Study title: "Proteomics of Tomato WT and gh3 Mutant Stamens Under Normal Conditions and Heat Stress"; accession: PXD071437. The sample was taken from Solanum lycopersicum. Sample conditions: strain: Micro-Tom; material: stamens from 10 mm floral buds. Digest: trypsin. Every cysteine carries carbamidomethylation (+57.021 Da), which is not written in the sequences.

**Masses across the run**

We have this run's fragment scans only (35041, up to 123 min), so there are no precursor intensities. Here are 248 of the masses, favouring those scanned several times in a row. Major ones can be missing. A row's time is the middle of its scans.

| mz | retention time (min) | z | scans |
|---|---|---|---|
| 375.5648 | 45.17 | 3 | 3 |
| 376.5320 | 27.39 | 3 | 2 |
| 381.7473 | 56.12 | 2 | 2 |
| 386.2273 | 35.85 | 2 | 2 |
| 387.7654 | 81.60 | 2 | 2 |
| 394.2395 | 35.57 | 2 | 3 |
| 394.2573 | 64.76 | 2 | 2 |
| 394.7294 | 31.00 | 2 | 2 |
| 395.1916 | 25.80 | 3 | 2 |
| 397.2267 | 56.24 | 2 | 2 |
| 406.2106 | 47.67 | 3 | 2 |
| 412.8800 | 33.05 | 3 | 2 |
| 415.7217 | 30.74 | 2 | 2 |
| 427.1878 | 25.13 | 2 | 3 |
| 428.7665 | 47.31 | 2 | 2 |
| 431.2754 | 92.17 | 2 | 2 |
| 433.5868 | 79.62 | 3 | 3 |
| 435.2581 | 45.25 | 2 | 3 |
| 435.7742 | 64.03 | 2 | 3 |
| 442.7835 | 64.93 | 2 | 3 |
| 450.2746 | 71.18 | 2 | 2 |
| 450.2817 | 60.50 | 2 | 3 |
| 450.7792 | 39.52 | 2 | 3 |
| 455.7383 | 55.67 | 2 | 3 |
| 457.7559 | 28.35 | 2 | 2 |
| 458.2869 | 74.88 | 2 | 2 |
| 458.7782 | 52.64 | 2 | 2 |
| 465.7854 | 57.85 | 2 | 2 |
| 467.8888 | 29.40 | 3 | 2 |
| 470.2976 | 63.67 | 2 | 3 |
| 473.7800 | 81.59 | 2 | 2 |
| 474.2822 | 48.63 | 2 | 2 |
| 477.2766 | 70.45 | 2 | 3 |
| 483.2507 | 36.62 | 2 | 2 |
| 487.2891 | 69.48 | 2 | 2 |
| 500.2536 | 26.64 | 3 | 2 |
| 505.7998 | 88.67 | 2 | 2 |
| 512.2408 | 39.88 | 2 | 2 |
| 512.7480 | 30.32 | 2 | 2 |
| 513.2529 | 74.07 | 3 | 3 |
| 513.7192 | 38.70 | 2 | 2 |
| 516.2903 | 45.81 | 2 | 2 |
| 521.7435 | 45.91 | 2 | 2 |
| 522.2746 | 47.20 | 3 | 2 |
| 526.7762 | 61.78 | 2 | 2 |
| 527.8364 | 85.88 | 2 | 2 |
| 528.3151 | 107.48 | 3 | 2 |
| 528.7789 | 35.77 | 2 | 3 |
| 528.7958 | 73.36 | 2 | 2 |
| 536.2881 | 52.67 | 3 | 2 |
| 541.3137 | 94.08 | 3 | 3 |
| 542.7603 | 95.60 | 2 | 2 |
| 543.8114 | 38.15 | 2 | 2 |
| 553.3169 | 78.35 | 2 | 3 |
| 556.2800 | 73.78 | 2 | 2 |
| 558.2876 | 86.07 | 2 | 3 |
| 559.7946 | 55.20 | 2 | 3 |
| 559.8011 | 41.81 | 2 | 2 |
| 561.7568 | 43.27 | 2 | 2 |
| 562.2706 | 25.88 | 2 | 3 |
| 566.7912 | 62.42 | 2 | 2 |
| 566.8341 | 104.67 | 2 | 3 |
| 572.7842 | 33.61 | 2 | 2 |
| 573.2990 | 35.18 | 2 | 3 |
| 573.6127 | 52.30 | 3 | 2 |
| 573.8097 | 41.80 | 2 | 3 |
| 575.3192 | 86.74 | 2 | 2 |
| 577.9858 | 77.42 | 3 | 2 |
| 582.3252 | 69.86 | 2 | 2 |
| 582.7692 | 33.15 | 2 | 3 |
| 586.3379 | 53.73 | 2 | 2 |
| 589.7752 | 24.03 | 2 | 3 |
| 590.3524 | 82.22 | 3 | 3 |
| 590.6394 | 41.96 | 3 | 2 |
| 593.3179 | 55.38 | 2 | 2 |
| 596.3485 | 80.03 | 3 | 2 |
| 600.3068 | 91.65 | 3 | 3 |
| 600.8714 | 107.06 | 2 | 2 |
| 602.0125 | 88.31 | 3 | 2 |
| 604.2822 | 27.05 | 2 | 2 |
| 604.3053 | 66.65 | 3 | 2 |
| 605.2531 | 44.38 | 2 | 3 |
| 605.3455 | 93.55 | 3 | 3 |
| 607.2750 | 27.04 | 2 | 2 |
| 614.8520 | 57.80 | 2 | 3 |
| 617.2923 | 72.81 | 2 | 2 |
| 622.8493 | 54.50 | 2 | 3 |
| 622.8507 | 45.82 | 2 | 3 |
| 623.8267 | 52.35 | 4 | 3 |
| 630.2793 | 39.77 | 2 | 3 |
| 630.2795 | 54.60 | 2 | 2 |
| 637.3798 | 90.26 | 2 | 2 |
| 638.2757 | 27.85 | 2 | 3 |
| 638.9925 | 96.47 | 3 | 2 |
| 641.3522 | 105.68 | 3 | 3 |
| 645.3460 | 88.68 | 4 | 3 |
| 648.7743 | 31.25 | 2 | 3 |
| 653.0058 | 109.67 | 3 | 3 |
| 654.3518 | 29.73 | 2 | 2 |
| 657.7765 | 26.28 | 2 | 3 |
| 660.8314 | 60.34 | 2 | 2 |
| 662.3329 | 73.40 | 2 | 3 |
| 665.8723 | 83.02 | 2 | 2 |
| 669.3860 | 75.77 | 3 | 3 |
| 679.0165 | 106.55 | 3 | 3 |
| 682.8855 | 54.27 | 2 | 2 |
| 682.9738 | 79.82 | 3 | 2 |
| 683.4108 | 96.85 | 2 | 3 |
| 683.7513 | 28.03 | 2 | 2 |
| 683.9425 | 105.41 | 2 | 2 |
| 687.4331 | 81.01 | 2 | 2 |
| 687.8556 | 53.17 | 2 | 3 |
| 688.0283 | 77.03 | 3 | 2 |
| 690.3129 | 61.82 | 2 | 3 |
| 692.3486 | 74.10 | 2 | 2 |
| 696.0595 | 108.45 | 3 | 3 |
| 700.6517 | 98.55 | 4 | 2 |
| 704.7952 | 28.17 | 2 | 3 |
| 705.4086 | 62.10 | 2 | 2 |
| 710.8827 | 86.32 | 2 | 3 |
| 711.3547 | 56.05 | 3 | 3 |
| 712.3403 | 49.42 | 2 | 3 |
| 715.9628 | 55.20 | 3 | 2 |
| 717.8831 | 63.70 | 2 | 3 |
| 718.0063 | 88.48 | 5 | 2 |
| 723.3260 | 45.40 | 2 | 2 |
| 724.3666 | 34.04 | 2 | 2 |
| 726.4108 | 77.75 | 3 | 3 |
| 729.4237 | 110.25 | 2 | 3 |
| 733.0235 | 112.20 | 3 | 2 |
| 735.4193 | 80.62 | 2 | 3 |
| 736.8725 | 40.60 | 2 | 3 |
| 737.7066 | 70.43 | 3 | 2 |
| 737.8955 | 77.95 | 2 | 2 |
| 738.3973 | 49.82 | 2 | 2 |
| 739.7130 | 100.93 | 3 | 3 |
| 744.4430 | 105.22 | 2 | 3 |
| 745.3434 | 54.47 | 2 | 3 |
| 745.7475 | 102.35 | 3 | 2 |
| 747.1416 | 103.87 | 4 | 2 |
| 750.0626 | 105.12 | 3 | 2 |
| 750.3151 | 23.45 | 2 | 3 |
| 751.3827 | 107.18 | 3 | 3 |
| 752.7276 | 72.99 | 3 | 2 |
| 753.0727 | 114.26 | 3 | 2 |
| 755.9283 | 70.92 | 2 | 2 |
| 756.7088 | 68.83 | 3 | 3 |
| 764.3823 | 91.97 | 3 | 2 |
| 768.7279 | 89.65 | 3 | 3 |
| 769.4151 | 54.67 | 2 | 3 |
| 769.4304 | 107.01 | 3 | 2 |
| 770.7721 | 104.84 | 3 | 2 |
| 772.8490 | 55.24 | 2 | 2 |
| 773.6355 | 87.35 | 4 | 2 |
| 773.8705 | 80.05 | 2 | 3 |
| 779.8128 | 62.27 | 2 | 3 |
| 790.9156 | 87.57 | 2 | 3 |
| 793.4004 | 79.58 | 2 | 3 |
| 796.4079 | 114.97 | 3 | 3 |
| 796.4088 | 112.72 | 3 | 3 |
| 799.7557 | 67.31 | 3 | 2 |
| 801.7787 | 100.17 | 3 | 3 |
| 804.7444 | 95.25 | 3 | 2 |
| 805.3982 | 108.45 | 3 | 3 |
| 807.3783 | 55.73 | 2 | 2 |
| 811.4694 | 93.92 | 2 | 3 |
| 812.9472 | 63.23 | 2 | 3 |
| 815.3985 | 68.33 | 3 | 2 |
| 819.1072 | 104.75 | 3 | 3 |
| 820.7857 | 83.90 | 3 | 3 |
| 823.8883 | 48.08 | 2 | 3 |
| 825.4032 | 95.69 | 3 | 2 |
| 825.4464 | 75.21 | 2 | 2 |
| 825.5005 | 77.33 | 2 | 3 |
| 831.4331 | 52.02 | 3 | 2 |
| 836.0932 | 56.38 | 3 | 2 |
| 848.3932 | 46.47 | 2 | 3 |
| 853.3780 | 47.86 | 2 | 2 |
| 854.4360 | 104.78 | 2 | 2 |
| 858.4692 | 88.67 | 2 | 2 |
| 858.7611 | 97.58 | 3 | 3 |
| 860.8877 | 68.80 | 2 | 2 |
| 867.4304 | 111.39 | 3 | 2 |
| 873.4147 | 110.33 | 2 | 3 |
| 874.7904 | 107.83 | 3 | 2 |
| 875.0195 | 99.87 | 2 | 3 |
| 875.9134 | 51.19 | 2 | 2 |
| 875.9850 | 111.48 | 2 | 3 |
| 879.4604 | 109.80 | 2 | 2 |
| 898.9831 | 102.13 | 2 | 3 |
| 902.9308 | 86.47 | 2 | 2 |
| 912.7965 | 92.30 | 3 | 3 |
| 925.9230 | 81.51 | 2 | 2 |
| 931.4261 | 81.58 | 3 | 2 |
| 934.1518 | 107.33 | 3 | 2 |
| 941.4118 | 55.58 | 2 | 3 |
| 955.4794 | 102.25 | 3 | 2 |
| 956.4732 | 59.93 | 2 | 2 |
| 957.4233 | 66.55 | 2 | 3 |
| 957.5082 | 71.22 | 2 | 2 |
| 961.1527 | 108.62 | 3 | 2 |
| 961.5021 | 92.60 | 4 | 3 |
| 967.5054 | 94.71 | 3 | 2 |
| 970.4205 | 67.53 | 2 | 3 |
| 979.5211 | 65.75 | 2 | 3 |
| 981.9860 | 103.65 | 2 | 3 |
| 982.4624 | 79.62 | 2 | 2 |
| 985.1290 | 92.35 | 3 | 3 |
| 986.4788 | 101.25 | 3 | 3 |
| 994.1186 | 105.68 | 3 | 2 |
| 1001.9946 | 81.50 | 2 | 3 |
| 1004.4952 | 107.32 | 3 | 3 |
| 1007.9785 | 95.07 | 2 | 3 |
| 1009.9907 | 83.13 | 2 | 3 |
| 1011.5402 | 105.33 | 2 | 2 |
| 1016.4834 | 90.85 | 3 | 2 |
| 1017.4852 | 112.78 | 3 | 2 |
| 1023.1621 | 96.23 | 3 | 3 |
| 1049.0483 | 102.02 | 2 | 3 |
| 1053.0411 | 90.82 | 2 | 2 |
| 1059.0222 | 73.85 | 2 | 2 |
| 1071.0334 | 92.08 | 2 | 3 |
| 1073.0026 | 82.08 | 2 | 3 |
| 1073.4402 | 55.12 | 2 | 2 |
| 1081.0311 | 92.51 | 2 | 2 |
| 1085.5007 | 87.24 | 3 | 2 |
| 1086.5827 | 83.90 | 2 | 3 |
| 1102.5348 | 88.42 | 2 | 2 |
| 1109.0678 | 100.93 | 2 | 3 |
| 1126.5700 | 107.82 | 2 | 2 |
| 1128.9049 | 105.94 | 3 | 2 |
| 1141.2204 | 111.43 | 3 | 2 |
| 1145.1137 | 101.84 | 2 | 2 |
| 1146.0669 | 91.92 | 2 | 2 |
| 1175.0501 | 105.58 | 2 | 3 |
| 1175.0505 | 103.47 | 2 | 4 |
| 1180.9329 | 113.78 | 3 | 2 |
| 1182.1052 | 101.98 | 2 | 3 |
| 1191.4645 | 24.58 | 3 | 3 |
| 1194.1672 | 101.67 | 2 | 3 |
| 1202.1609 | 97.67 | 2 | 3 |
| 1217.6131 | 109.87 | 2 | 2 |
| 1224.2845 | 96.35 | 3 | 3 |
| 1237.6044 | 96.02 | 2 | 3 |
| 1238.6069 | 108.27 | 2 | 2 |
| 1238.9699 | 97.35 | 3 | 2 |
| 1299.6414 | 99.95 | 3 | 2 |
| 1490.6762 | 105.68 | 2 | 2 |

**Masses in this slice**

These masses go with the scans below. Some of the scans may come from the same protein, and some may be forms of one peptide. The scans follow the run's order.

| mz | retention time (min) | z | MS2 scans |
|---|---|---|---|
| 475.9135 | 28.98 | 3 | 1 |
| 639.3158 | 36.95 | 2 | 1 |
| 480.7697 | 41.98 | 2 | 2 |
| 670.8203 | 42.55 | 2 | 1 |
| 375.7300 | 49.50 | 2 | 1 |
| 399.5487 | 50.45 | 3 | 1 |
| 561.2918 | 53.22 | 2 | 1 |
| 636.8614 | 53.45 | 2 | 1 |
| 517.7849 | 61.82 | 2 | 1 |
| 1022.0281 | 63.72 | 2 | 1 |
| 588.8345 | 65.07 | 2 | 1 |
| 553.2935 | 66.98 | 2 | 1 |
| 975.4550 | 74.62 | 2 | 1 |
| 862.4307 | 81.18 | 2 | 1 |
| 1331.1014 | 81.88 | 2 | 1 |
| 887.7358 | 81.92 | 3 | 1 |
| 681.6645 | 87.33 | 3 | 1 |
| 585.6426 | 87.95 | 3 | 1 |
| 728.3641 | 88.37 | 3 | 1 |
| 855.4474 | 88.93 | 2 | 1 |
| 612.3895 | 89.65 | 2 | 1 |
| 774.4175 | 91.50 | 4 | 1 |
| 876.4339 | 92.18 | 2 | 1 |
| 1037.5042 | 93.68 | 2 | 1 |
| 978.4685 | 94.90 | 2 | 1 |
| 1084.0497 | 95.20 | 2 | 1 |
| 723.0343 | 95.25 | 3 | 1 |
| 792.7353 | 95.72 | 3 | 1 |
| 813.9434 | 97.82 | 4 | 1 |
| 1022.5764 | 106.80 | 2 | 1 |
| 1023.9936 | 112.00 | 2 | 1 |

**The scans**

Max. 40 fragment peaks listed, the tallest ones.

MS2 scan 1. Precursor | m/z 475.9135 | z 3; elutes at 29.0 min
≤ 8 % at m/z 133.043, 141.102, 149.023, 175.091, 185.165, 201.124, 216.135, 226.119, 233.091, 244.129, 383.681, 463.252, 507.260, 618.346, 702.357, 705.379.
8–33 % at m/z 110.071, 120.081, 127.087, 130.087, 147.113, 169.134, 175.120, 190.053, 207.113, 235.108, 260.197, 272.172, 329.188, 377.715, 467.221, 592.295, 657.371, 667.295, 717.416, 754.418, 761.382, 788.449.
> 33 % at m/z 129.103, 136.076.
Matches:
1. SKFDDKIEASSAK [probable]
Protein: type I protein arginine methyltransferase (LOC101259821, A0A3Q7JEW6)
Peaks accounted for:
120.081	Imm-F
129.103	y1-H2O
130.087	y1-NH3
147.113	y1
201.124	y2-NH3
216.135	b2
463.252	y5
592.295	y6
705.379	y7

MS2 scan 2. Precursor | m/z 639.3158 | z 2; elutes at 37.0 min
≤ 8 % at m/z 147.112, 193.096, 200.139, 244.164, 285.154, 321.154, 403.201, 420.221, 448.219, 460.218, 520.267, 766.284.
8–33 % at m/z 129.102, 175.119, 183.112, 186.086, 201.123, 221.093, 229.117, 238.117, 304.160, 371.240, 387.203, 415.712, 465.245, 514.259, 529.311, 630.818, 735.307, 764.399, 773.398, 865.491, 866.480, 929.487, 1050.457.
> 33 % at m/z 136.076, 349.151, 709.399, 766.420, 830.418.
Matches:
1. YGQVGPM(+15.99)GTPVR [probable]
Protein: Uncharacterized protein (A0A3Q7FP29)
Peaks accounted for:
136.076	Imm-Y
175.119	y1
186.086	internal GQ
193.096	a2
221.093	b2
285.154	internal GQV
321.154	a3
349.151	b3
371.240	y3
387.203	y7^2+
415.712	y8^2+
420.221	a4
448.219	b4
465.245	y9^2+
520.267	y10-H2O^2+
529.311	y5
709.399	y7-CH4SO
766.420	y8-CH4SO
773.398	y7
830.418	y8
865.491	y9-CH4SO
929.487	y9

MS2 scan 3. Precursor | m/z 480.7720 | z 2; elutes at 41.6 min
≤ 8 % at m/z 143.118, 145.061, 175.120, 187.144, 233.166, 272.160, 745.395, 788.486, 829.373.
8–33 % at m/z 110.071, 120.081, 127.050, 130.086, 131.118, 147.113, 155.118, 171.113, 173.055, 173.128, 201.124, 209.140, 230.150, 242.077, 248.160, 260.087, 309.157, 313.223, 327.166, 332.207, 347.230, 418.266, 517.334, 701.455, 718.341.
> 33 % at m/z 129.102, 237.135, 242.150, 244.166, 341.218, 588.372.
Matches:
1. GDSIAVAVTK [confident]
Protein: Methyltransferase (LOC101265541, A0A3Q7GAB7)
Peaks accounted for:
129.102	y1-H2O
130.086	y1-NH3
145.061	a2
147.113	y1
173.055	b2
230.150	y2-H2O
242.077	b3-H2O
242.150	internal AVA
248.160	y2
260.087	b3
272.160	internal SIA
341.218	internal AVAV
347.230	y3
418.266	y4
517.334	y5
588.372	y6
701.455	y7
788.486	y8

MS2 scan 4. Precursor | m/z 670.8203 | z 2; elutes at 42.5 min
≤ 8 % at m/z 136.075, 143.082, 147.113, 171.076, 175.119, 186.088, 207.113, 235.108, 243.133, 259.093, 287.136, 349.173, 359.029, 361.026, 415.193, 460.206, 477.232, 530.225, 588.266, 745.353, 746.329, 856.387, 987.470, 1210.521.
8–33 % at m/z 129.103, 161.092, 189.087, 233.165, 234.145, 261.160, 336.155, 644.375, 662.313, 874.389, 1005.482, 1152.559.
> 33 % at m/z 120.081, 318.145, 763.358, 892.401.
Matches:
1. TSFLETGQQDSK [confident]
Protein: Uncharacterized protein (A0A3Q7FP29)
Peaks accounted for:
120.081	Imm-F
129.103	y1-H2O
147.113	y1
161.092	a2
171.076	b2-H2O
186.088	internal GQ
189.087	b2
207.113	internal SF-CO
233.165	internal FL-CO
234.145	y2
235.108	internal SF
243.133	internal LE
261.160	internal FL
287.136	internal TGQ
318.145	b3-H2O
336.155	b3
349.173	y3
415.193	internal TGQQ
460.206	y4-NH3
477.232	y4
588.266	y5-NH3
662.313	y6
745.353	y7-H2O
746.329	y7-NH3
763.358	y7
874.389	y8-H2O
892.401	y8
987.470	y9-H2O
1005.482	y9
1152.559	y10

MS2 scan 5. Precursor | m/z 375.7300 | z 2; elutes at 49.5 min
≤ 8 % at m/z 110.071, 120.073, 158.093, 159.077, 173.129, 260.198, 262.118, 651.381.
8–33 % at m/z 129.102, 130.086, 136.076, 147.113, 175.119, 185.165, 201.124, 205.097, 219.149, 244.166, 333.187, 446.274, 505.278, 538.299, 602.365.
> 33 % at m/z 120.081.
Matches: not identified

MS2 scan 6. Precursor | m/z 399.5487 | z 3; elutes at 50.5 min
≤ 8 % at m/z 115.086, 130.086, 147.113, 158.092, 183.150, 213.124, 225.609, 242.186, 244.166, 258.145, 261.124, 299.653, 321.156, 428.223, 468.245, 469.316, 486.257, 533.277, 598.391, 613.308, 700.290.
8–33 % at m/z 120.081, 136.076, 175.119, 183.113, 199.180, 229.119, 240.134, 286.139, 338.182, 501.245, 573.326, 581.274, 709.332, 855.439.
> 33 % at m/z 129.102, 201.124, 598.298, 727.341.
Matches:
1. LDLKEPYYR [confident]
Protein: type I protein arginine methyltransferase (LOC101259821, A0A3Q7JEW6)
Peaks accounted for:
136.076	Imm-Y
158.092	y1-NH3
175.119	y1
201.124	a2
229.119	b2
240.134	internal KE-H2O
242.186	internal LK
258.145	internal KE
261.124	internal PY
299.653	y4^2+
321.156	y2-NH3
338.182	y2
428.223	y6^2+
486.257	internal DLKE
501.245	y3
533.277	y8-H2O^2+
581.274	y4-NH3
598.298	y4
709.332	y5-H2O
727.341	y5
855.439	y6

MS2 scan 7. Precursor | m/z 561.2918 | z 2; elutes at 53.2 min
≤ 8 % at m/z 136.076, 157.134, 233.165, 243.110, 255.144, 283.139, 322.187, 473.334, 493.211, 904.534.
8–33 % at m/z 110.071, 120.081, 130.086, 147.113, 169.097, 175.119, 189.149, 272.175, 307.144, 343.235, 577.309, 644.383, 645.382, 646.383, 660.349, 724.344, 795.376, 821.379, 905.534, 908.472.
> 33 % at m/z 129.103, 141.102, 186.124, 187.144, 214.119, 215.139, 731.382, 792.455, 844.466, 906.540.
Matches:
1. NVIAM(+15.99)SFAPR [confident]
Protein: Methyltransferase (LOC101265541, A0A3Q7GAB7)
Peaks accounted for:
120.081	Imm-F
175.119	y1
186.124	a2
214.119	b2
255.144	y2-NH3
272.175	y2
577.309	y5
660.349	y6-CH4SO
724.344	y6
731.382	y7-CH4SO
795.376	y7
844.466	y8-CH4SO
908.472	y8

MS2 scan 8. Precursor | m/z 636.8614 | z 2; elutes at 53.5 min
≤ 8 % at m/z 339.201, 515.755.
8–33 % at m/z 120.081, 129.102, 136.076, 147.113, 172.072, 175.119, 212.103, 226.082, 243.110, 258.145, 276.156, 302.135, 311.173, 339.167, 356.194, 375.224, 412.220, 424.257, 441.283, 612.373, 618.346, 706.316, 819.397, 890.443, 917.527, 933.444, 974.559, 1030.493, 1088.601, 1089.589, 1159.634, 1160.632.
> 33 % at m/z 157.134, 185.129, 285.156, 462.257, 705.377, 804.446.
Matches:
1. IANGLVSGVSVEK [confident]
Protein: Methyltransferase (LOC101265541, A0A3Q7GAB7)
Peaks accounted for:
129.102	y1-H2O
147.113	y1
157.134	a2
172.072	internal NG
185.129	b2
243.110	internal ANG
258.145	y2-H2O
276.156	y2
285.156	internal NGL
339.167	b4-NH3
356.194	b4
375.224	y3
462.257	y4
618.346	y6
705.377	y7
804.446	y8
917.527	y9
974.559	y10
1088.601	y11
1159.634	y12
1160.632	y12 isotope

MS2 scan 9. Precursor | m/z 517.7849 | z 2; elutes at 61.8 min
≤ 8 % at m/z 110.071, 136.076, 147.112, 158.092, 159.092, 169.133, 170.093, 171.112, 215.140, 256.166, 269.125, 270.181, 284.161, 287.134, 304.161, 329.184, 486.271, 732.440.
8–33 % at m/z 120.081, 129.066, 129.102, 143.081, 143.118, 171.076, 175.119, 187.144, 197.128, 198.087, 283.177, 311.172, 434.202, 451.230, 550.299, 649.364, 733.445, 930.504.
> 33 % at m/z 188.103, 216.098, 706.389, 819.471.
Matches:
1. NTLGVVFER [confident]
Protein: Methyltransferase (LOC101265541, A0A3Q7GAB7)
Peaks accounted for:
120.081	Imm-F
143.118	internal LG-CO
158.092	y1-NH3
171.112	internal LG
175.119	y1
187.144	internal TL-CO
188.103	a2
197.128	internal TL-H2O
198.087	b2-H2O
215.140	internal TL
216.098	b2
256.166	internal GVV
270.181	internal LGV
287.134	y2-NH3
304.161	y2
311.172	b3-H2O
329.184	b3
434.202	y3-NH3
451.230	y3
550.299	y4
649.364	y5
706.389	y6
819.471	y7

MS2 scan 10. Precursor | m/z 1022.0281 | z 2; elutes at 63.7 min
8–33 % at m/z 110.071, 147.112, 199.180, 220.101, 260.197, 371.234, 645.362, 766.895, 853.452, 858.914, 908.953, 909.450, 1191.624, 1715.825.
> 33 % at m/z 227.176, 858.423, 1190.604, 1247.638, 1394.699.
Matches:
1. LITPSHFGPGVYEEQQIK [probable]
Protein: Uncharacterized protein (A0A3Q7FP29)
Peaks accounted for:
110.071	Imm-H
147.112	y1
199.180	a2
227.176	b2
260.197	y2
371.234	y3-NH3
645.362	y5
853.452	b8
858.423	y15^2+
908.953	y16^2+
909.450	y16^2+ isotope
1190.604	y10
1247.638	y11
1394.699	y12
1715.825	y15

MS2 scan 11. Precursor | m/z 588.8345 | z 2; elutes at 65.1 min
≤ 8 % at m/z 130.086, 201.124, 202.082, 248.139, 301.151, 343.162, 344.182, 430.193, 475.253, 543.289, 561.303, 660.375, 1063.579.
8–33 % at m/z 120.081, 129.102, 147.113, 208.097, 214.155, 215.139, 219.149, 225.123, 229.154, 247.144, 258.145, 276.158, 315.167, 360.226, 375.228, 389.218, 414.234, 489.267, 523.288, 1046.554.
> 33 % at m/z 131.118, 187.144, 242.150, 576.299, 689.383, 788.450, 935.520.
Matches:
1. IQFVISNVEK [confident]
Protein: Uncharacterized protein (A0A3Q7FP29)
Peaks accounted for:
120.081	Imm-F
129.102	y1-H2O
130.086	y1-NH3
147.113	y1
201.124	internal IS
202.082	internal SN
214.155	a2
219.149	internal FV-CO
225.123	b2-NH3
242.150	b2
247.144	internal FV
258.145	y2-H2O
276.158	y2
301.151	internal SNV
315.167	internal ISN
343.162	internal NVE
360.226	internal FVI
375.228	y3
389.218	b3
414.234	internal VISN
430.193	internal SNVE
489.267	y4
523.288	y9-H2O^2+
576.299	y5
689.383	y6
788.450	y7
935.520	y8
1046.554	y9-NH3
1063.579	y9

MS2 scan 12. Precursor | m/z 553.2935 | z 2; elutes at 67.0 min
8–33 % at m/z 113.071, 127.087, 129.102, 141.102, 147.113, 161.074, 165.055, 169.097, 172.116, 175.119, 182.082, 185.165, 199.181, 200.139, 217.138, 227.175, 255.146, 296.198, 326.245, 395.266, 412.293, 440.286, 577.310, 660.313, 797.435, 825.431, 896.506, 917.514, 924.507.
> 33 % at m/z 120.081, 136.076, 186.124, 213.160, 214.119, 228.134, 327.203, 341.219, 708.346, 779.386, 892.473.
Relative to scan 7, the neutral mass is about 16.00 Da lighter. Recurring here: scan 7's b2, y1 and y5. Shifted by that mass: that scan's y6 to 708.346, y7 to 779.386, y8 to 892.473.
Matches:
1. NVIAMSFAPR [confident]
Protein: Methyltransferase (LOC101265541, A0A3Q7GAB7)
Peaks accounted for:
120.081	Imm-F
141.102	internal AP-CO
169.097	internal AP
175.119	y1
185.165	internal VI-CO
186.124	a2
213.160	internal VI
214.119	b2
255.146	y2-NH3
327.203	b3
577.310	y5
708.346	y6
779.386	y7
892.473	y8

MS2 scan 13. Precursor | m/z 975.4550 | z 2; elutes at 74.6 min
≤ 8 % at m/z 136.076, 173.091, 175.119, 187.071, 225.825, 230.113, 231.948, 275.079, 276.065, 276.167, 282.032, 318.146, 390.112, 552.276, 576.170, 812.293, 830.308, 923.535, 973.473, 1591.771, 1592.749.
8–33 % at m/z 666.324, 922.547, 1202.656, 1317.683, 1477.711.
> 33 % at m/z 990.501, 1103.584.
Matches:
1. TAGENCDVLPNLNFETR [confident]
Protein: Methyltransferase (LOC101265541, A0A3Q7GAB7)
Peaks accounted for:
173.091	b2
175.119	y1
187.071	internal GE
230.113	b3
275.079	internal NC
276.065	internal CD
276.167	y2
552.276	y4
666.324	y5
830.308	b8-NH3
973.473	y8-NH3
990.501	y8
1103.584	y9
1202.656	y10
1317.683	y11
1477.711	y12

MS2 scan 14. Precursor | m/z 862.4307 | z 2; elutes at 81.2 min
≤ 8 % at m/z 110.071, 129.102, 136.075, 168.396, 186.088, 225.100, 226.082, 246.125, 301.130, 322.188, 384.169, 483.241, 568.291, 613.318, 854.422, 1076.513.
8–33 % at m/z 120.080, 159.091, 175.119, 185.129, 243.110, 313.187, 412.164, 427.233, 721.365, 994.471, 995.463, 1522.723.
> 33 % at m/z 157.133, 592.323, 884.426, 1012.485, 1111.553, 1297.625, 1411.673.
Matches:
1. AIQNWVQYEGNVFR [confident]
Protein: Methyltransferase (LOC101265541, A0A3Q7GAB7)
Peaks accounted for:
120.080	Imm-F
136.075	Imm-Y
157.133	a2
159.091	Imm-W
175.119	y1
185.129	b2
243.110	internal QN
301.130	internal NW
313.187	b3
322.188	y2
427.233	b4
592.323	y5
721.365	y6
884.426	y7
994.471	y8-H2O
995.463	y8-NH3
1012.485	y8
1111.553	y9
1297.625	y10
1411.673	y11
1522.723	y12-NH3

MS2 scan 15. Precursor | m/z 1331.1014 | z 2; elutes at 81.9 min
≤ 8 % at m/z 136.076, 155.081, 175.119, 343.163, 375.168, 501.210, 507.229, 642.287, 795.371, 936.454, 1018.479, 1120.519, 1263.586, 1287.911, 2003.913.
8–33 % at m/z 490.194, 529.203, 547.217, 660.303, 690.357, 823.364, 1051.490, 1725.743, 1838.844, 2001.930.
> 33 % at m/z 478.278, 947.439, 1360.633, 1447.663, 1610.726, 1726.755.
Matches:
1. GPYGGDIYLDYSPGSTAPCPDGVFR [confident]
Protein: Uncharacterized protein (A0A3Q7FP29)
Peaks accounted for:
136.076	Imm-Y
155.081	b2
175.119	y1
343.163	internal GGDI
375.168	b4
478.278	y4
490.194	internal PYGGD
529.203	b6-H2O
547.217	b6
642.287	b7-H2O
660.303	b7
690.357	y6
795.371	a8
823.364	b8
936.454	b9
947.439	y8
1018.479	y9
1263.586	y12
1360.633	y13
1447.663	y14
1610.726	y15
1725.743	y16
1726.755	y16 isotope
1838.844	y17
2001.930	y18

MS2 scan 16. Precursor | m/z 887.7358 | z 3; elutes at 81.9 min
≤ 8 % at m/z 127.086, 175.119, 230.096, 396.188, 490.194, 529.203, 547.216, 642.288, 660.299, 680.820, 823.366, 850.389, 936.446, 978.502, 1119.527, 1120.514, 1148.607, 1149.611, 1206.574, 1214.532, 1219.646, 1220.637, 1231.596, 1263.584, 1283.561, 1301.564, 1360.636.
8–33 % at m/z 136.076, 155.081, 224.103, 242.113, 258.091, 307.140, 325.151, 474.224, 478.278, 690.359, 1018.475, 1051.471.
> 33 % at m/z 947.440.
Same neutral mass as scan 15, in a different charge state and at about the same time. Recurring here: scan 15's b9, y1, y4, y6, y8, y9, y12 and y13.
Matches:
1. GPYGGDIYLDYSPGSTAPCPDGVFR [confident]
Protein: Uncharacterized protein (A0A3Q7FP29)
Peaks accounted for:
127.086	a2
136.076	Imm-Y
155.081	b2
175.119	y1
224.103	internal SPG-H2O
230.096	internal PC-CO
242.113	internal SPG
258.091	internal PC
474.224	y8^2+
478.278	y4
490.194	internal PYGGD
529.203	b6-H2O
547.216	b6
642.288	b7-H2O
660.299	b7
680.820	y13^2+
690.359	y6
823.366	b8
850.389	y7
936.446	b9
947.440	y8
1018.475	y9
1051.471	b10
1119.527	y10
1214.532	b11
1263.584	y12
1283.561	b12-H2O
1301.564	b12
1360.636	y13

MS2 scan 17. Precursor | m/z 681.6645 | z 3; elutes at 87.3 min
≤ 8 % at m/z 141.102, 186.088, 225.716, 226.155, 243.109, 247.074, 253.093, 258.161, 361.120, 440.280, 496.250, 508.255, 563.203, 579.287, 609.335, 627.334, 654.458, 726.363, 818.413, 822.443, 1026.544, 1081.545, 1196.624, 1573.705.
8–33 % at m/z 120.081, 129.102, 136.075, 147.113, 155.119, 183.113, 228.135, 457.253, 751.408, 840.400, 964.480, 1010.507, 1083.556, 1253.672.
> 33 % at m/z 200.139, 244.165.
Matches:
1. NIMDMNAGLGGFAAALHDPK [confident]
Protein: Methyltransferase (LOC101265541, A0A3Q7GAB7)
Peaks accounted for:
120.081	Imm-F
129.102	y1-H2O
147.113	y1
186.088	internal NA
200.139	a2
226.155	y2-H2O
228.135	b2
243.109	internal NAG
244.165	y2
247.074	internal MD
253.093	internal HD
361.120	internal DMN
496.250	y4
609.335	y5
627.334	y13^2+
751.408	y7
822.443	y8
1026.544	y10
1083.556	y11
1253.672	y13

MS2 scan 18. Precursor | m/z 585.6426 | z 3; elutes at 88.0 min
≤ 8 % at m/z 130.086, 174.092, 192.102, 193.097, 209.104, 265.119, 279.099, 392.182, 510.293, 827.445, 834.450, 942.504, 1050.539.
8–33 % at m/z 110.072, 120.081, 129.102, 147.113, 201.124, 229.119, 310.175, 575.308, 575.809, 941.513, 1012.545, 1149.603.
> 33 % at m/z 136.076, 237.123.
Matches:
1. TYDLIHANGLFSLYK [likely]
2. TYDLIHANGIFSLYK [unlikely]
The I/L forms fit the peaks equally well.
Protein: Methyltransferase (LOC101265541, A0A3Q7GAB7)
Peaks accounted for, taking the likeliest candidate:
110.072	Imm-H
120.081	Imm-F
129.102	y1-H2O
130.086	y1-NH3
136.076	Imm-Y
147.113	y1
201.124	internal SL
209.104	internal HA
229.119	internal DL
237.123	a2
265.119	b2
279.099	internal YD
310.175	y2
392.182	internal YDL
510.293	y4
575.308	y10^2+
575.809	y10^2+ isotope
827.445	y14^2+
941.513	y8
1012.545	y9
1149.603	y10

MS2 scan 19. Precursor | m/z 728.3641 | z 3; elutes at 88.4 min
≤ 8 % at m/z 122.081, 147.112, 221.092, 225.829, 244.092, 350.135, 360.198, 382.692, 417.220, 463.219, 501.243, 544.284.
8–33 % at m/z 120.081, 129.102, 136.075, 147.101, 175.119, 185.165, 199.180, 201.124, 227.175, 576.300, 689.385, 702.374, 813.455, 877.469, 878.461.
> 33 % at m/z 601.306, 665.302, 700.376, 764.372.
Matches:
1. LLGYELLTCDGALVGTM(+15.99)GQR [probable]
Protein: Uncharacterized protein (A0A3Q7FP29)
Peaks accounted for:
136.075	Imm-Y
175.119	y1
199.180	a2
221.092	internal GY
227.175	b2
244.092	internal DGA
350.135	internal GYE
360.198	y3
382.692	y7^2+
463.219	internal LGYE
544.284	y5-CH4SO
576.300	b5
601.306	y6-CH4SO
665.302	y6
689.385	b6
700.376	y7-CH4SO
764.372	y7
813.455	y8-CH4SO

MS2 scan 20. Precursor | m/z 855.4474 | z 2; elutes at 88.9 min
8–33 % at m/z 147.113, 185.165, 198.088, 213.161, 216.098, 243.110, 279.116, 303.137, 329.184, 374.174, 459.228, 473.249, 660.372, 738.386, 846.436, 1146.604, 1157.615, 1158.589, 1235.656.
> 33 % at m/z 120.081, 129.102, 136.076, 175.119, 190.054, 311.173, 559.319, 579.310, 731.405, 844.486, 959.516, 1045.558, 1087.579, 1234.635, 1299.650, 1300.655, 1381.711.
Matches:
1. QSLFFQDLATPISSR [confident]
Protein: Nuclear pore complex protein NUP35 (LOC101258447, A0A3Q7FX05)
Peaks accounted for:
120.081	Imm-F
175.119	y1
198.088	b2-H2O
216.098	b2
311.173	b3-H2O
329.184	b3
459.228	b4-NH3
559.319	y5
660.372	y6
731.405	y7
844.486	y8
846.436	p-H2O^2+
959.516	y9
1087.579	y10
1234.635	y11
1381.711	y12

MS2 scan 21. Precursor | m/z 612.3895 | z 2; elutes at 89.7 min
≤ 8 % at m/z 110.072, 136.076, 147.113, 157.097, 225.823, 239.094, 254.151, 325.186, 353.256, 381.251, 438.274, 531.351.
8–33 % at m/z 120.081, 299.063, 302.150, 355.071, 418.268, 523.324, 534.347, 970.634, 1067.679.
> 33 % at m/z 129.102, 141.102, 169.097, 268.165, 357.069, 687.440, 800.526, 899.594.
Matches:
1. GVPAVIGVLGTIK [confident]
Protein: Methyltransferase (LOC101265541, A0A3Q7GAB7)
Peaks accounted for:
129.102	a2
141.102	internal PA-CO
147.113	y1
157.097	b2
169.097	internal PA
254.151	b3
268.165	internal VPA
325.186	b4
381.251	internal PAVI
418.268	y4
438.274	internal PAVIG
531.351	y5
534.347	y11^2+
687.440	y7
800.526	y8
899.594	y9
970.634	y10
1067.679	y11

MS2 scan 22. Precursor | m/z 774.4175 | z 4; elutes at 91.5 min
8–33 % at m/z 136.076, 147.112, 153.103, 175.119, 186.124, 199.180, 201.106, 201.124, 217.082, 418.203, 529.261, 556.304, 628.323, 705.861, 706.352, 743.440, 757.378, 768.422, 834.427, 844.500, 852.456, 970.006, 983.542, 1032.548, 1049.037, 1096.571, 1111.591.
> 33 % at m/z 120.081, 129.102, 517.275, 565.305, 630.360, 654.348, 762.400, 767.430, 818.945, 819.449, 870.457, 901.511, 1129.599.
Matches:
1. GKVEDVELPEKADILISEPMGTLLVNER [confident]
Protein: type I protein arginine methyltransferase (LOC101259821, A0A3Q7JEW6)
Peaks accounted for:
175.119	y1
186.124	b2
201.124	internal IS
217.082	internal SE
418.203	y3
517.275	y4
529.261	b5
556.304	y10-H2O^2+
565.305	y10^2+
628.323	b6
630.360	y5
654.348	internal PEKADI
705.861	b13^2+
743.440	y6
757.378	b7
762.400	b14^2+
818.945	b15^2+
819.449	b15^2+ isotope
844.500	y7
852.456	b8-H2O
870.457	b8
901.511	y8
1032.548	y9
1096.571	b10
1111.591	y10-H2O
1129.599	y10

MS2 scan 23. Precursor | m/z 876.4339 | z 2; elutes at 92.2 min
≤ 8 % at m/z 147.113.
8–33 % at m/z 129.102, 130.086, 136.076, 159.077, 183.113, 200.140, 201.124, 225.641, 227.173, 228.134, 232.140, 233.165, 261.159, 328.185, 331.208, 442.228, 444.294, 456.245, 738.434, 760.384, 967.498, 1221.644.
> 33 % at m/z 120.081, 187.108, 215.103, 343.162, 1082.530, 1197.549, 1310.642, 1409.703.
Matches:
1. DVQVLDDNDFFLVGR [confident]
Protein: 4-hydroxy-tetrahydrodipicolinate synthase (LOC101250089, A0A3Q7FJL9)
Peaks accounted for:
120.081	Imm-F
187.108	a2
200.140	internal VQ-CO
215.103	b2
228.134	internal VQ
232.140	y2
233.165	internal FL-CO
261.159	internal FL
328.185	internal VLD
331.208	y3
343.162	b3
442.228	b4
444.294	y4
456.245	internal QVLD
738.434	y6
760.384	y13-H2O^2+
967.498	y8
1082.530	y9
1197.549	y10
1310.642	y11
1409.703	y12

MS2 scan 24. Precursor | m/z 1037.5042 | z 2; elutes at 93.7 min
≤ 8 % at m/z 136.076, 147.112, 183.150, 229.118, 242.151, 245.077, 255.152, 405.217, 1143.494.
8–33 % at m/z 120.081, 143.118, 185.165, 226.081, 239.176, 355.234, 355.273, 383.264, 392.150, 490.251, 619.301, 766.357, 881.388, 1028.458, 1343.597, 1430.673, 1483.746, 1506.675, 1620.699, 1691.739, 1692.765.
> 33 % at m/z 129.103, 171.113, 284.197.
Matches:
1. VALVANYSLDFDFEKVED [confident]
Protein: Uncharacterized protein (A0A3Q7FP29)
Peaks accounted for:
120.081	Imm-F
136.076	Imm-Y
143.118	a2
171.113	b2
229.118	internal LD
245.077	y2-H2O
284.197	b3
355.234	internal ALVA
355.273	a4
383.264	b4
490.251	y4
619.301	y5
766.357	y6
881.388	y7
1028.458	y8
1143.494	y9
1343.597	y11
1506.675	y12
1620.699	y13
1691.739	y14

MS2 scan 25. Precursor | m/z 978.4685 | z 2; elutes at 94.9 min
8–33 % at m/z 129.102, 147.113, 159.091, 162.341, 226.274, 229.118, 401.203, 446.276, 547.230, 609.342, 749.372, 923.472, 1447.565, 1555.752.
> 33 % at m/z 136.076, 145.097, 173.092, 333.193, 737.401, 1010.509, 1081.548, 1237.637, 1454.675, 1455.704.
Matches:
1. TALDTGCGVASWGAYLWK [confident]
Protein: Methyltransferase (LOC101265541, A0A3Q7GAB7)
Peaks accounted for:
129.102	y1-H2O
136.076	Imm-Y
145.097	a2
147.113	y1
159.091	Imm-W
173.092	b2
229.118	internal LD
333.193	y2
401.203	b4
446.276	y3
609.342	y4
737.401	y6
923.472	y7
1010.509	y8
1081.548	y9
1237.637	y11
1454.675	y13
1555.752	y14

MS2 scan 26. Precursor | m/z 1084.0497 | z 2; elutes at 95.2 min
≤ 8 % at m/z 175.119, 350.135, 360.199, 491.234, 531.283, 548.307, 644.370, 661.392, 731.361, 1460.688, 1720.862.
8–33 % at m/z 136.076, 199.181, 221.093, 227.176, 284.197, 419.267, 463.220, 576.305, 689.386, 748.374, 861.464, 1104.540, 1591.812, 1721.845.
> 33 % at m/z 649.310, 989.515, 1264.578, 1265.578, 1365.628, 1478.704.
Compared with scan 19, this peptide measures about 15.99 Da lighter. Recurring here: that scan's b2, b5, b6, y1 and y3. Moved by the same mass: that scan's y6 to 649.310, y7 to 748.374.
Matches:
1. LLGYELLTCDGALVGTMGQR [confident]
Protein: Uncharacterized protein (A0A3Q7FP29)
Peaks accounted for:
136.076	Imm-Y
175.119	y1
199.181	a2
221.093	internal GY
227.176	b2
284.197	b3
350.135	internal GYE
360.199	y3
463.220	internal LGYE
491.234	y4
548.307	a5
576.305	b5
649.310	y6
661.392	a6
689.386	b6
731.361	y7-NH3
748.374	y7
861.464	y8
989.515	y10
1104.540	y11
1264.578	y12
1265.578	y12 isotope
1365.628	y13
1460.688	y14-H2O
1478.704	y14
1591.812	y15
1720.862	y16

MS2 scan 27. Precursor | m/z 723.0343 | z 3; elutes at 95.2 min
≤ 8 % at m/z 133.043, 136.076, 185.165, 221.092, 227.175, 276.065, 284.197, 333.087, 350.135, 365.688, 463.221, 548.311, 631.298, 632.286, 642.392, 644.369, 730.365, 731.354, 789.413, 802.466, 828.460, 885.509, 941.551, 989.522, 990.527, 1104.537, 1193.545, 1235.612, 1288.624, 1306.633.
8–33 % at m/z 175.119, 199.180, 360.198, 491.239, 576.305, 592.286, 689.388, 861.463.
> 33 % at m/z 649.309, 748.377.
The same neutral mass as scan 26, at another charge and at about the same time. Recurring here: scan 26's y1, y3, y4, y6, y7, y8, y10 and y11.
Matches:
1. LLGYELLTCDGALVGTMGQR [confident]
Protein: Uncharacterized protein (A0A3Q7FP29)
Peaks accounted for:
133.043	Imm-C(cam)
136.076	Imm-Y
175.119	y1
199.180	a2
221.092	internal GY
227.175	b2
276.065	internal CD
284.197	b3
333.087	internal CDG
350.135	internal GYE
360.198	y3
365.688	y7-H2O^2+
463.221	internal LGYE
491.239	y4
548.311	a5
576.305	b5
592.286	y5
631.298	y6-H2O
632.286	y6-NH3
649.309	y6
689.388	b6
730.365	y7-H2O
731.354	y7-NH3
748.377	y7
802.466	b7
861.463	y8
885.509	b8-H2O
989.522	y10
990.527	y10 isotope
1104.537	y11
1288.624	b12-H2O
1306.633	b12

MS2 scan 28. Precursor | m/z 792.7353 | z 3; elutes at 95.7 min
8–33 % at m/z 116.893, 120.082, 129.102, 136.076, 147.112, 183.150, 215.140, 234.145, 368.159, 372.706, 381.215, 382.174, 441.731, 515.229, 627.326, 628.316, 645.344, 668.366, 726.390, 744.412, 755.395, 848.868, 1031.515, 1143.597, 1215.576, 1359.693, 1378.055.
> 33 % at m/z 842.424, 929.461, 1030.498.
Matches:
1. QQQFLVSSVSELTSSSSSLFSK [confident]
Protein: type I protein arginine methyltransferase (LOC101259821, A0A3Q7JEW6)
Peaks accounted for:
120.082	Imm-F
129.102	y1-H2O
147.112	y1
215.140	internal LT
234.145	y2
368.159	b3-NH3
381.215	y3
515.229	b4-NH3
627.326	b5-H2O
628.316	b5-NH3
645.344	b5
668.366	y6
726.390	b6-H2O
744.412	b6
755.395	y7
842.424	y8
929.461	y9
1030.498	y10
1143.597	y11

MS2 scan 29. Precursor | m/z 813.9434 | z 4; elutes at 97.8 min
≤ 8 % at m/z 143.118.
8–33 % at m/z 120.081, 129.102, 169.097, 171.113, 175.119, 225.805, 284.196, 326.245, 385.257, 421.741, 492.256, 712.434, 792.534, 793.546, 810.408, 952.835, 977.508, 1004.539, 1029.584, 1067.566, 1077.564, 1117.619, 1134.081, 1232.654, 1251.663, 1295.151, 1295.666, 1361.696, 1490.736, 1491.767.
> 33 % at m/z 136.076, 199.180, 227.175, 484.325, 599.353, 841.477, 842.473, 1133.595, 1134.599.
Matches:
1. LLVAPAVSHVINFSSVKEEDLYEIDVPLR [confident]
Protein: type I protein arginine methyltransferase (LOC101259821, A0A3Q7JEW6)
Peaks accounted for:
120.081	Imm-F
136.076	Imm-Y
143.118	internal VA-CO
169.097	internal AP
171.113	internal VA
175.119	y1
199.180	a2
227.175	b2
284.196	internal LVA
326.245	b3
385.257	y3
484.325	y4
492.256	internal PAVSH
599.353	y5
712.434	y6
841.477	y7
952.835	y25^3+
1004.539	y8
1117.619	y9
1133.595	y19^2+
1232.654	y10
1251.663	y21^2+
1295.151	y22^2+
1361.696	y11
1490.736	y12

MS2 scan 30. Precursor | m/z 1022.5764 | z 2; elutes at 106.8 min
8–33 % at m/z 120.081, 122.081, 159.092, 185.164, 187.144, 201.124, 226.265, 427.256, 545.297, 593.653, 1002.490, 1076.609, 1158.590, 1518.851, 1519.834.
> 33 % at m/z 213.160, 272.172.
Matches:
1. IVVDVGAGSGILSLFAAQAGAK [possible]
Protein: type I protein arginine methyltransferase (LOC101259821, A0A3Q7JEW6), if the peptide is right
Peaks accounted for:
120.081	Imm-F
185.164	a2
201.124	y2-NH3
213.160	b2
427.256	b4
545.297	y6
1076.609	y11

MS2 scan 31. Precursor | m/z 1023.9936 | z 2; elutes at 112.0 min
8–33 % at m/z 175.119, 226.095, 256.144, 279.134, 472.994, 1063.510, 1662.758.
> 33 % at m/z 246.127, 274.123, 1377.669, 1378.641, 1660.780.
Matches:
1. CLIPWGAADGILMMEVDR [probable]
Protein: Methyltransferase (LOC101265541, A0A3Q7GAB7)
Peaks accounted for:
175.119	y1
246.127	a2
274.123	b2
1660.780	y15

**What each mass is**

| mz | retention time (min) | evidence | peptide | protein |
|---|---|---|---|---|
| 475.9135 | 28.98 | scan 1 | SKFDDKIEASSAK | type I protein arginine methyltransferase (A0A3Q7JEW6) |
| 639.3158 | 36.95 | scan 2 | YGQVGPM(+15.99)GTPVR | Uncharacterized protein (A0A3Q7FP29) |
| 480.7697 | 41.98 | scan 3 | GDSIAVAVTK | Methyltransferase (A0A3Q7GAB7) |
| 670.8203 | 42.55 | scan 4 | TSFLETGQQDSK | Uncharacterized protein (A0A3Q7FP29) |
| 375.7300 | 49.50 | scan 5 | no label | - |
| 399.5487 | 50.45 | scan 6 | LDLKEPYYR | type I protein arginine methyltransferase (A0A3Q7JEW6) |
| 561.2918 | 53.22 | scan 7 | NVIAM(+15.99)SFAPR | Methyltransferase (A0A3Q7GAB7) |
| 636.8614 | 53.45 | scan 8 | IANGLVSGVSVEK | Methyltransferase (A0A3Q7GAB7) |
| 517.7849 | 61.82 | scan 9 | NTLGVVFER | Methyltransferase (A0A3Q7GAB7) |
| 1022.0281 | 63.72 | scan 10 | LITPSHFGPGVYEEQQIK | Uncharacterized protein (A0A3Q7FP29) |
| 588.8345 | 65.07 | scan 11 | IQFVISNVEK | Uncharacterized protein (A0A3Q7FP29) |
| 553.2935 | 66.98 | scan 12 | NVIAMSFAPR | Methyltransferase (A0A3Q7GAB7) |
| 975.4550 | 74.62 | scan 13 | TAGENCDVLPNLNFETR | Methyltransferase (A0A3Q7GAB7) |
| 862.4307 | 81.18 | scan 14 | AIQNWVQYEGNVFR | Methyltransferase (A0A3Q7GAB7) |
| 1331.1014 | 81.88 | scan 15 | GPYGGDIYLDYSPGSTAPCPDGVFR | Uncharacterized protein (A0A3Q7FP29) |
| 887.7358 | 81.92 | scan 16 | GPYGGDIYLDYSPGSTAPCPDGVFR | Uncharacterized protein (A0A3Q7FP29) |
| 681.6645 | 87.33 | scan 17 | NIMDMNAGLGGFAAALHDPK | Methyltransferase (A0A3Q7GAB7) |
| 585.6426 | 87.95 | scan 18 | TYDLIHANGLFSLYK (I or L uncertain) | Methyltransferase (A0A3Q7GAB7) |
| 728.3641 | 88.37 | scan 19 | LLGYELLTCDGALVGTM(+15.99)GQR | Uncharacterized protein (A0A3Q7FP29) |
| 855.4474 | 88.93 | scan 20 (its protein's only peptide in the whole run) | QSLFFQDLATPISSR | Nuclear pore complex protein NUP35 (A0A3Q7FX05) (rests on one peptide) |
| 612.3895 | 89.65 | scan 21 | GVPAVIGVLGTIK | Methyltransferase (A0A3Q7GAB7) |
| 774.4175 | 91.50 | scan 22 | GKVEDVELPEKADILISEPMGTLLVNER | type I protein arginine methyltransferase (A0A3Q7JEW6) |
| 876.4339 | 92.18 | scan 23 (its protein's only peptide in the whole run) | DVQVLDDNDFFLVGR | 4-hydroxy-tetrahydrodipicolinate synthase (A0A3Q7FJL9) (rests on one peptide) |
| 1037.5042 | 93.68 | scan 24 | VALVANYSLDFDFEKVED | Uncharacterized protein (A0A3Q7FP29) |
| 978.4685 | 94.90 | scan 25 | TALDTGCGVASWGAYLWK | Methyltransferase (A0A3Q7GAB7) |
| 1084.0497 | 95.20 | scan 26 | LLGYELLTCDGALVGTMGQR | Uncharacterized protein (A0A3Q7FP29) |
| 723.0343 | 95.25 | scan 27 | LLGYELLTCDGALVGTMGQR | Uncharacterized protein (A0A3Q7FP29) |
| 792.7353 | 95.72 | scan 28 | QQQFLVSSVSELTSSSSSLFSK | type I protein arginine methyltransferase (A0A3Q7JEW6) |
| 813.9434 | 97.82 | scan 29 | LLVAPAVSHVINFSSVKEEDLYEIDVPLR | type I protein arginine methyltransferase (A0A3Q7JEW6) |
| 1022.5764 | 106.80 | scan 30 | IVVDVGAGSGILSLFAAQAGAK (uncertain) | type I protein arginine methyltransferase (A0A3Q7JEW6), if the peptide is right |
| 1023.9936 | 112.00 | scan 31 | CLIPWGAADGILMMEVDR | Methyltransferase (A0A3Q7GAB7) |

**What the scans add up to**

- Scans 1, 6, 22, 28 and 29: 5 peptides of type I protein arginine methyltransferase (LOC101259821, A0A3Q7JEW6). These scans cover residues 7-28, 131-143, 237-264, 345-373 and 467-475 of its 522 residues. Scan 30 may belong here too.
- Scans 2, 4, 10, 11, 15, 16, 19, 24, 26 and 27: 7 peptides of Uncharacterized protein (A0A3Q7FP29). These scans cover residues 61-125, 143-154 and 165-202 of its 202 residues.
- Scans 3, 7, 8, 9, 12, 13, 14, 17, 18, 21, 25 and 31: 11 peptides of Methyltransferase (LOC101265541, A0A3Q7GAB7). These scans cover residues 41-67, 163-176, 208-225, 227-236, 250-262, 278-295, 418-430, 459-478, 492-500 and 519-533 of its 612 residues.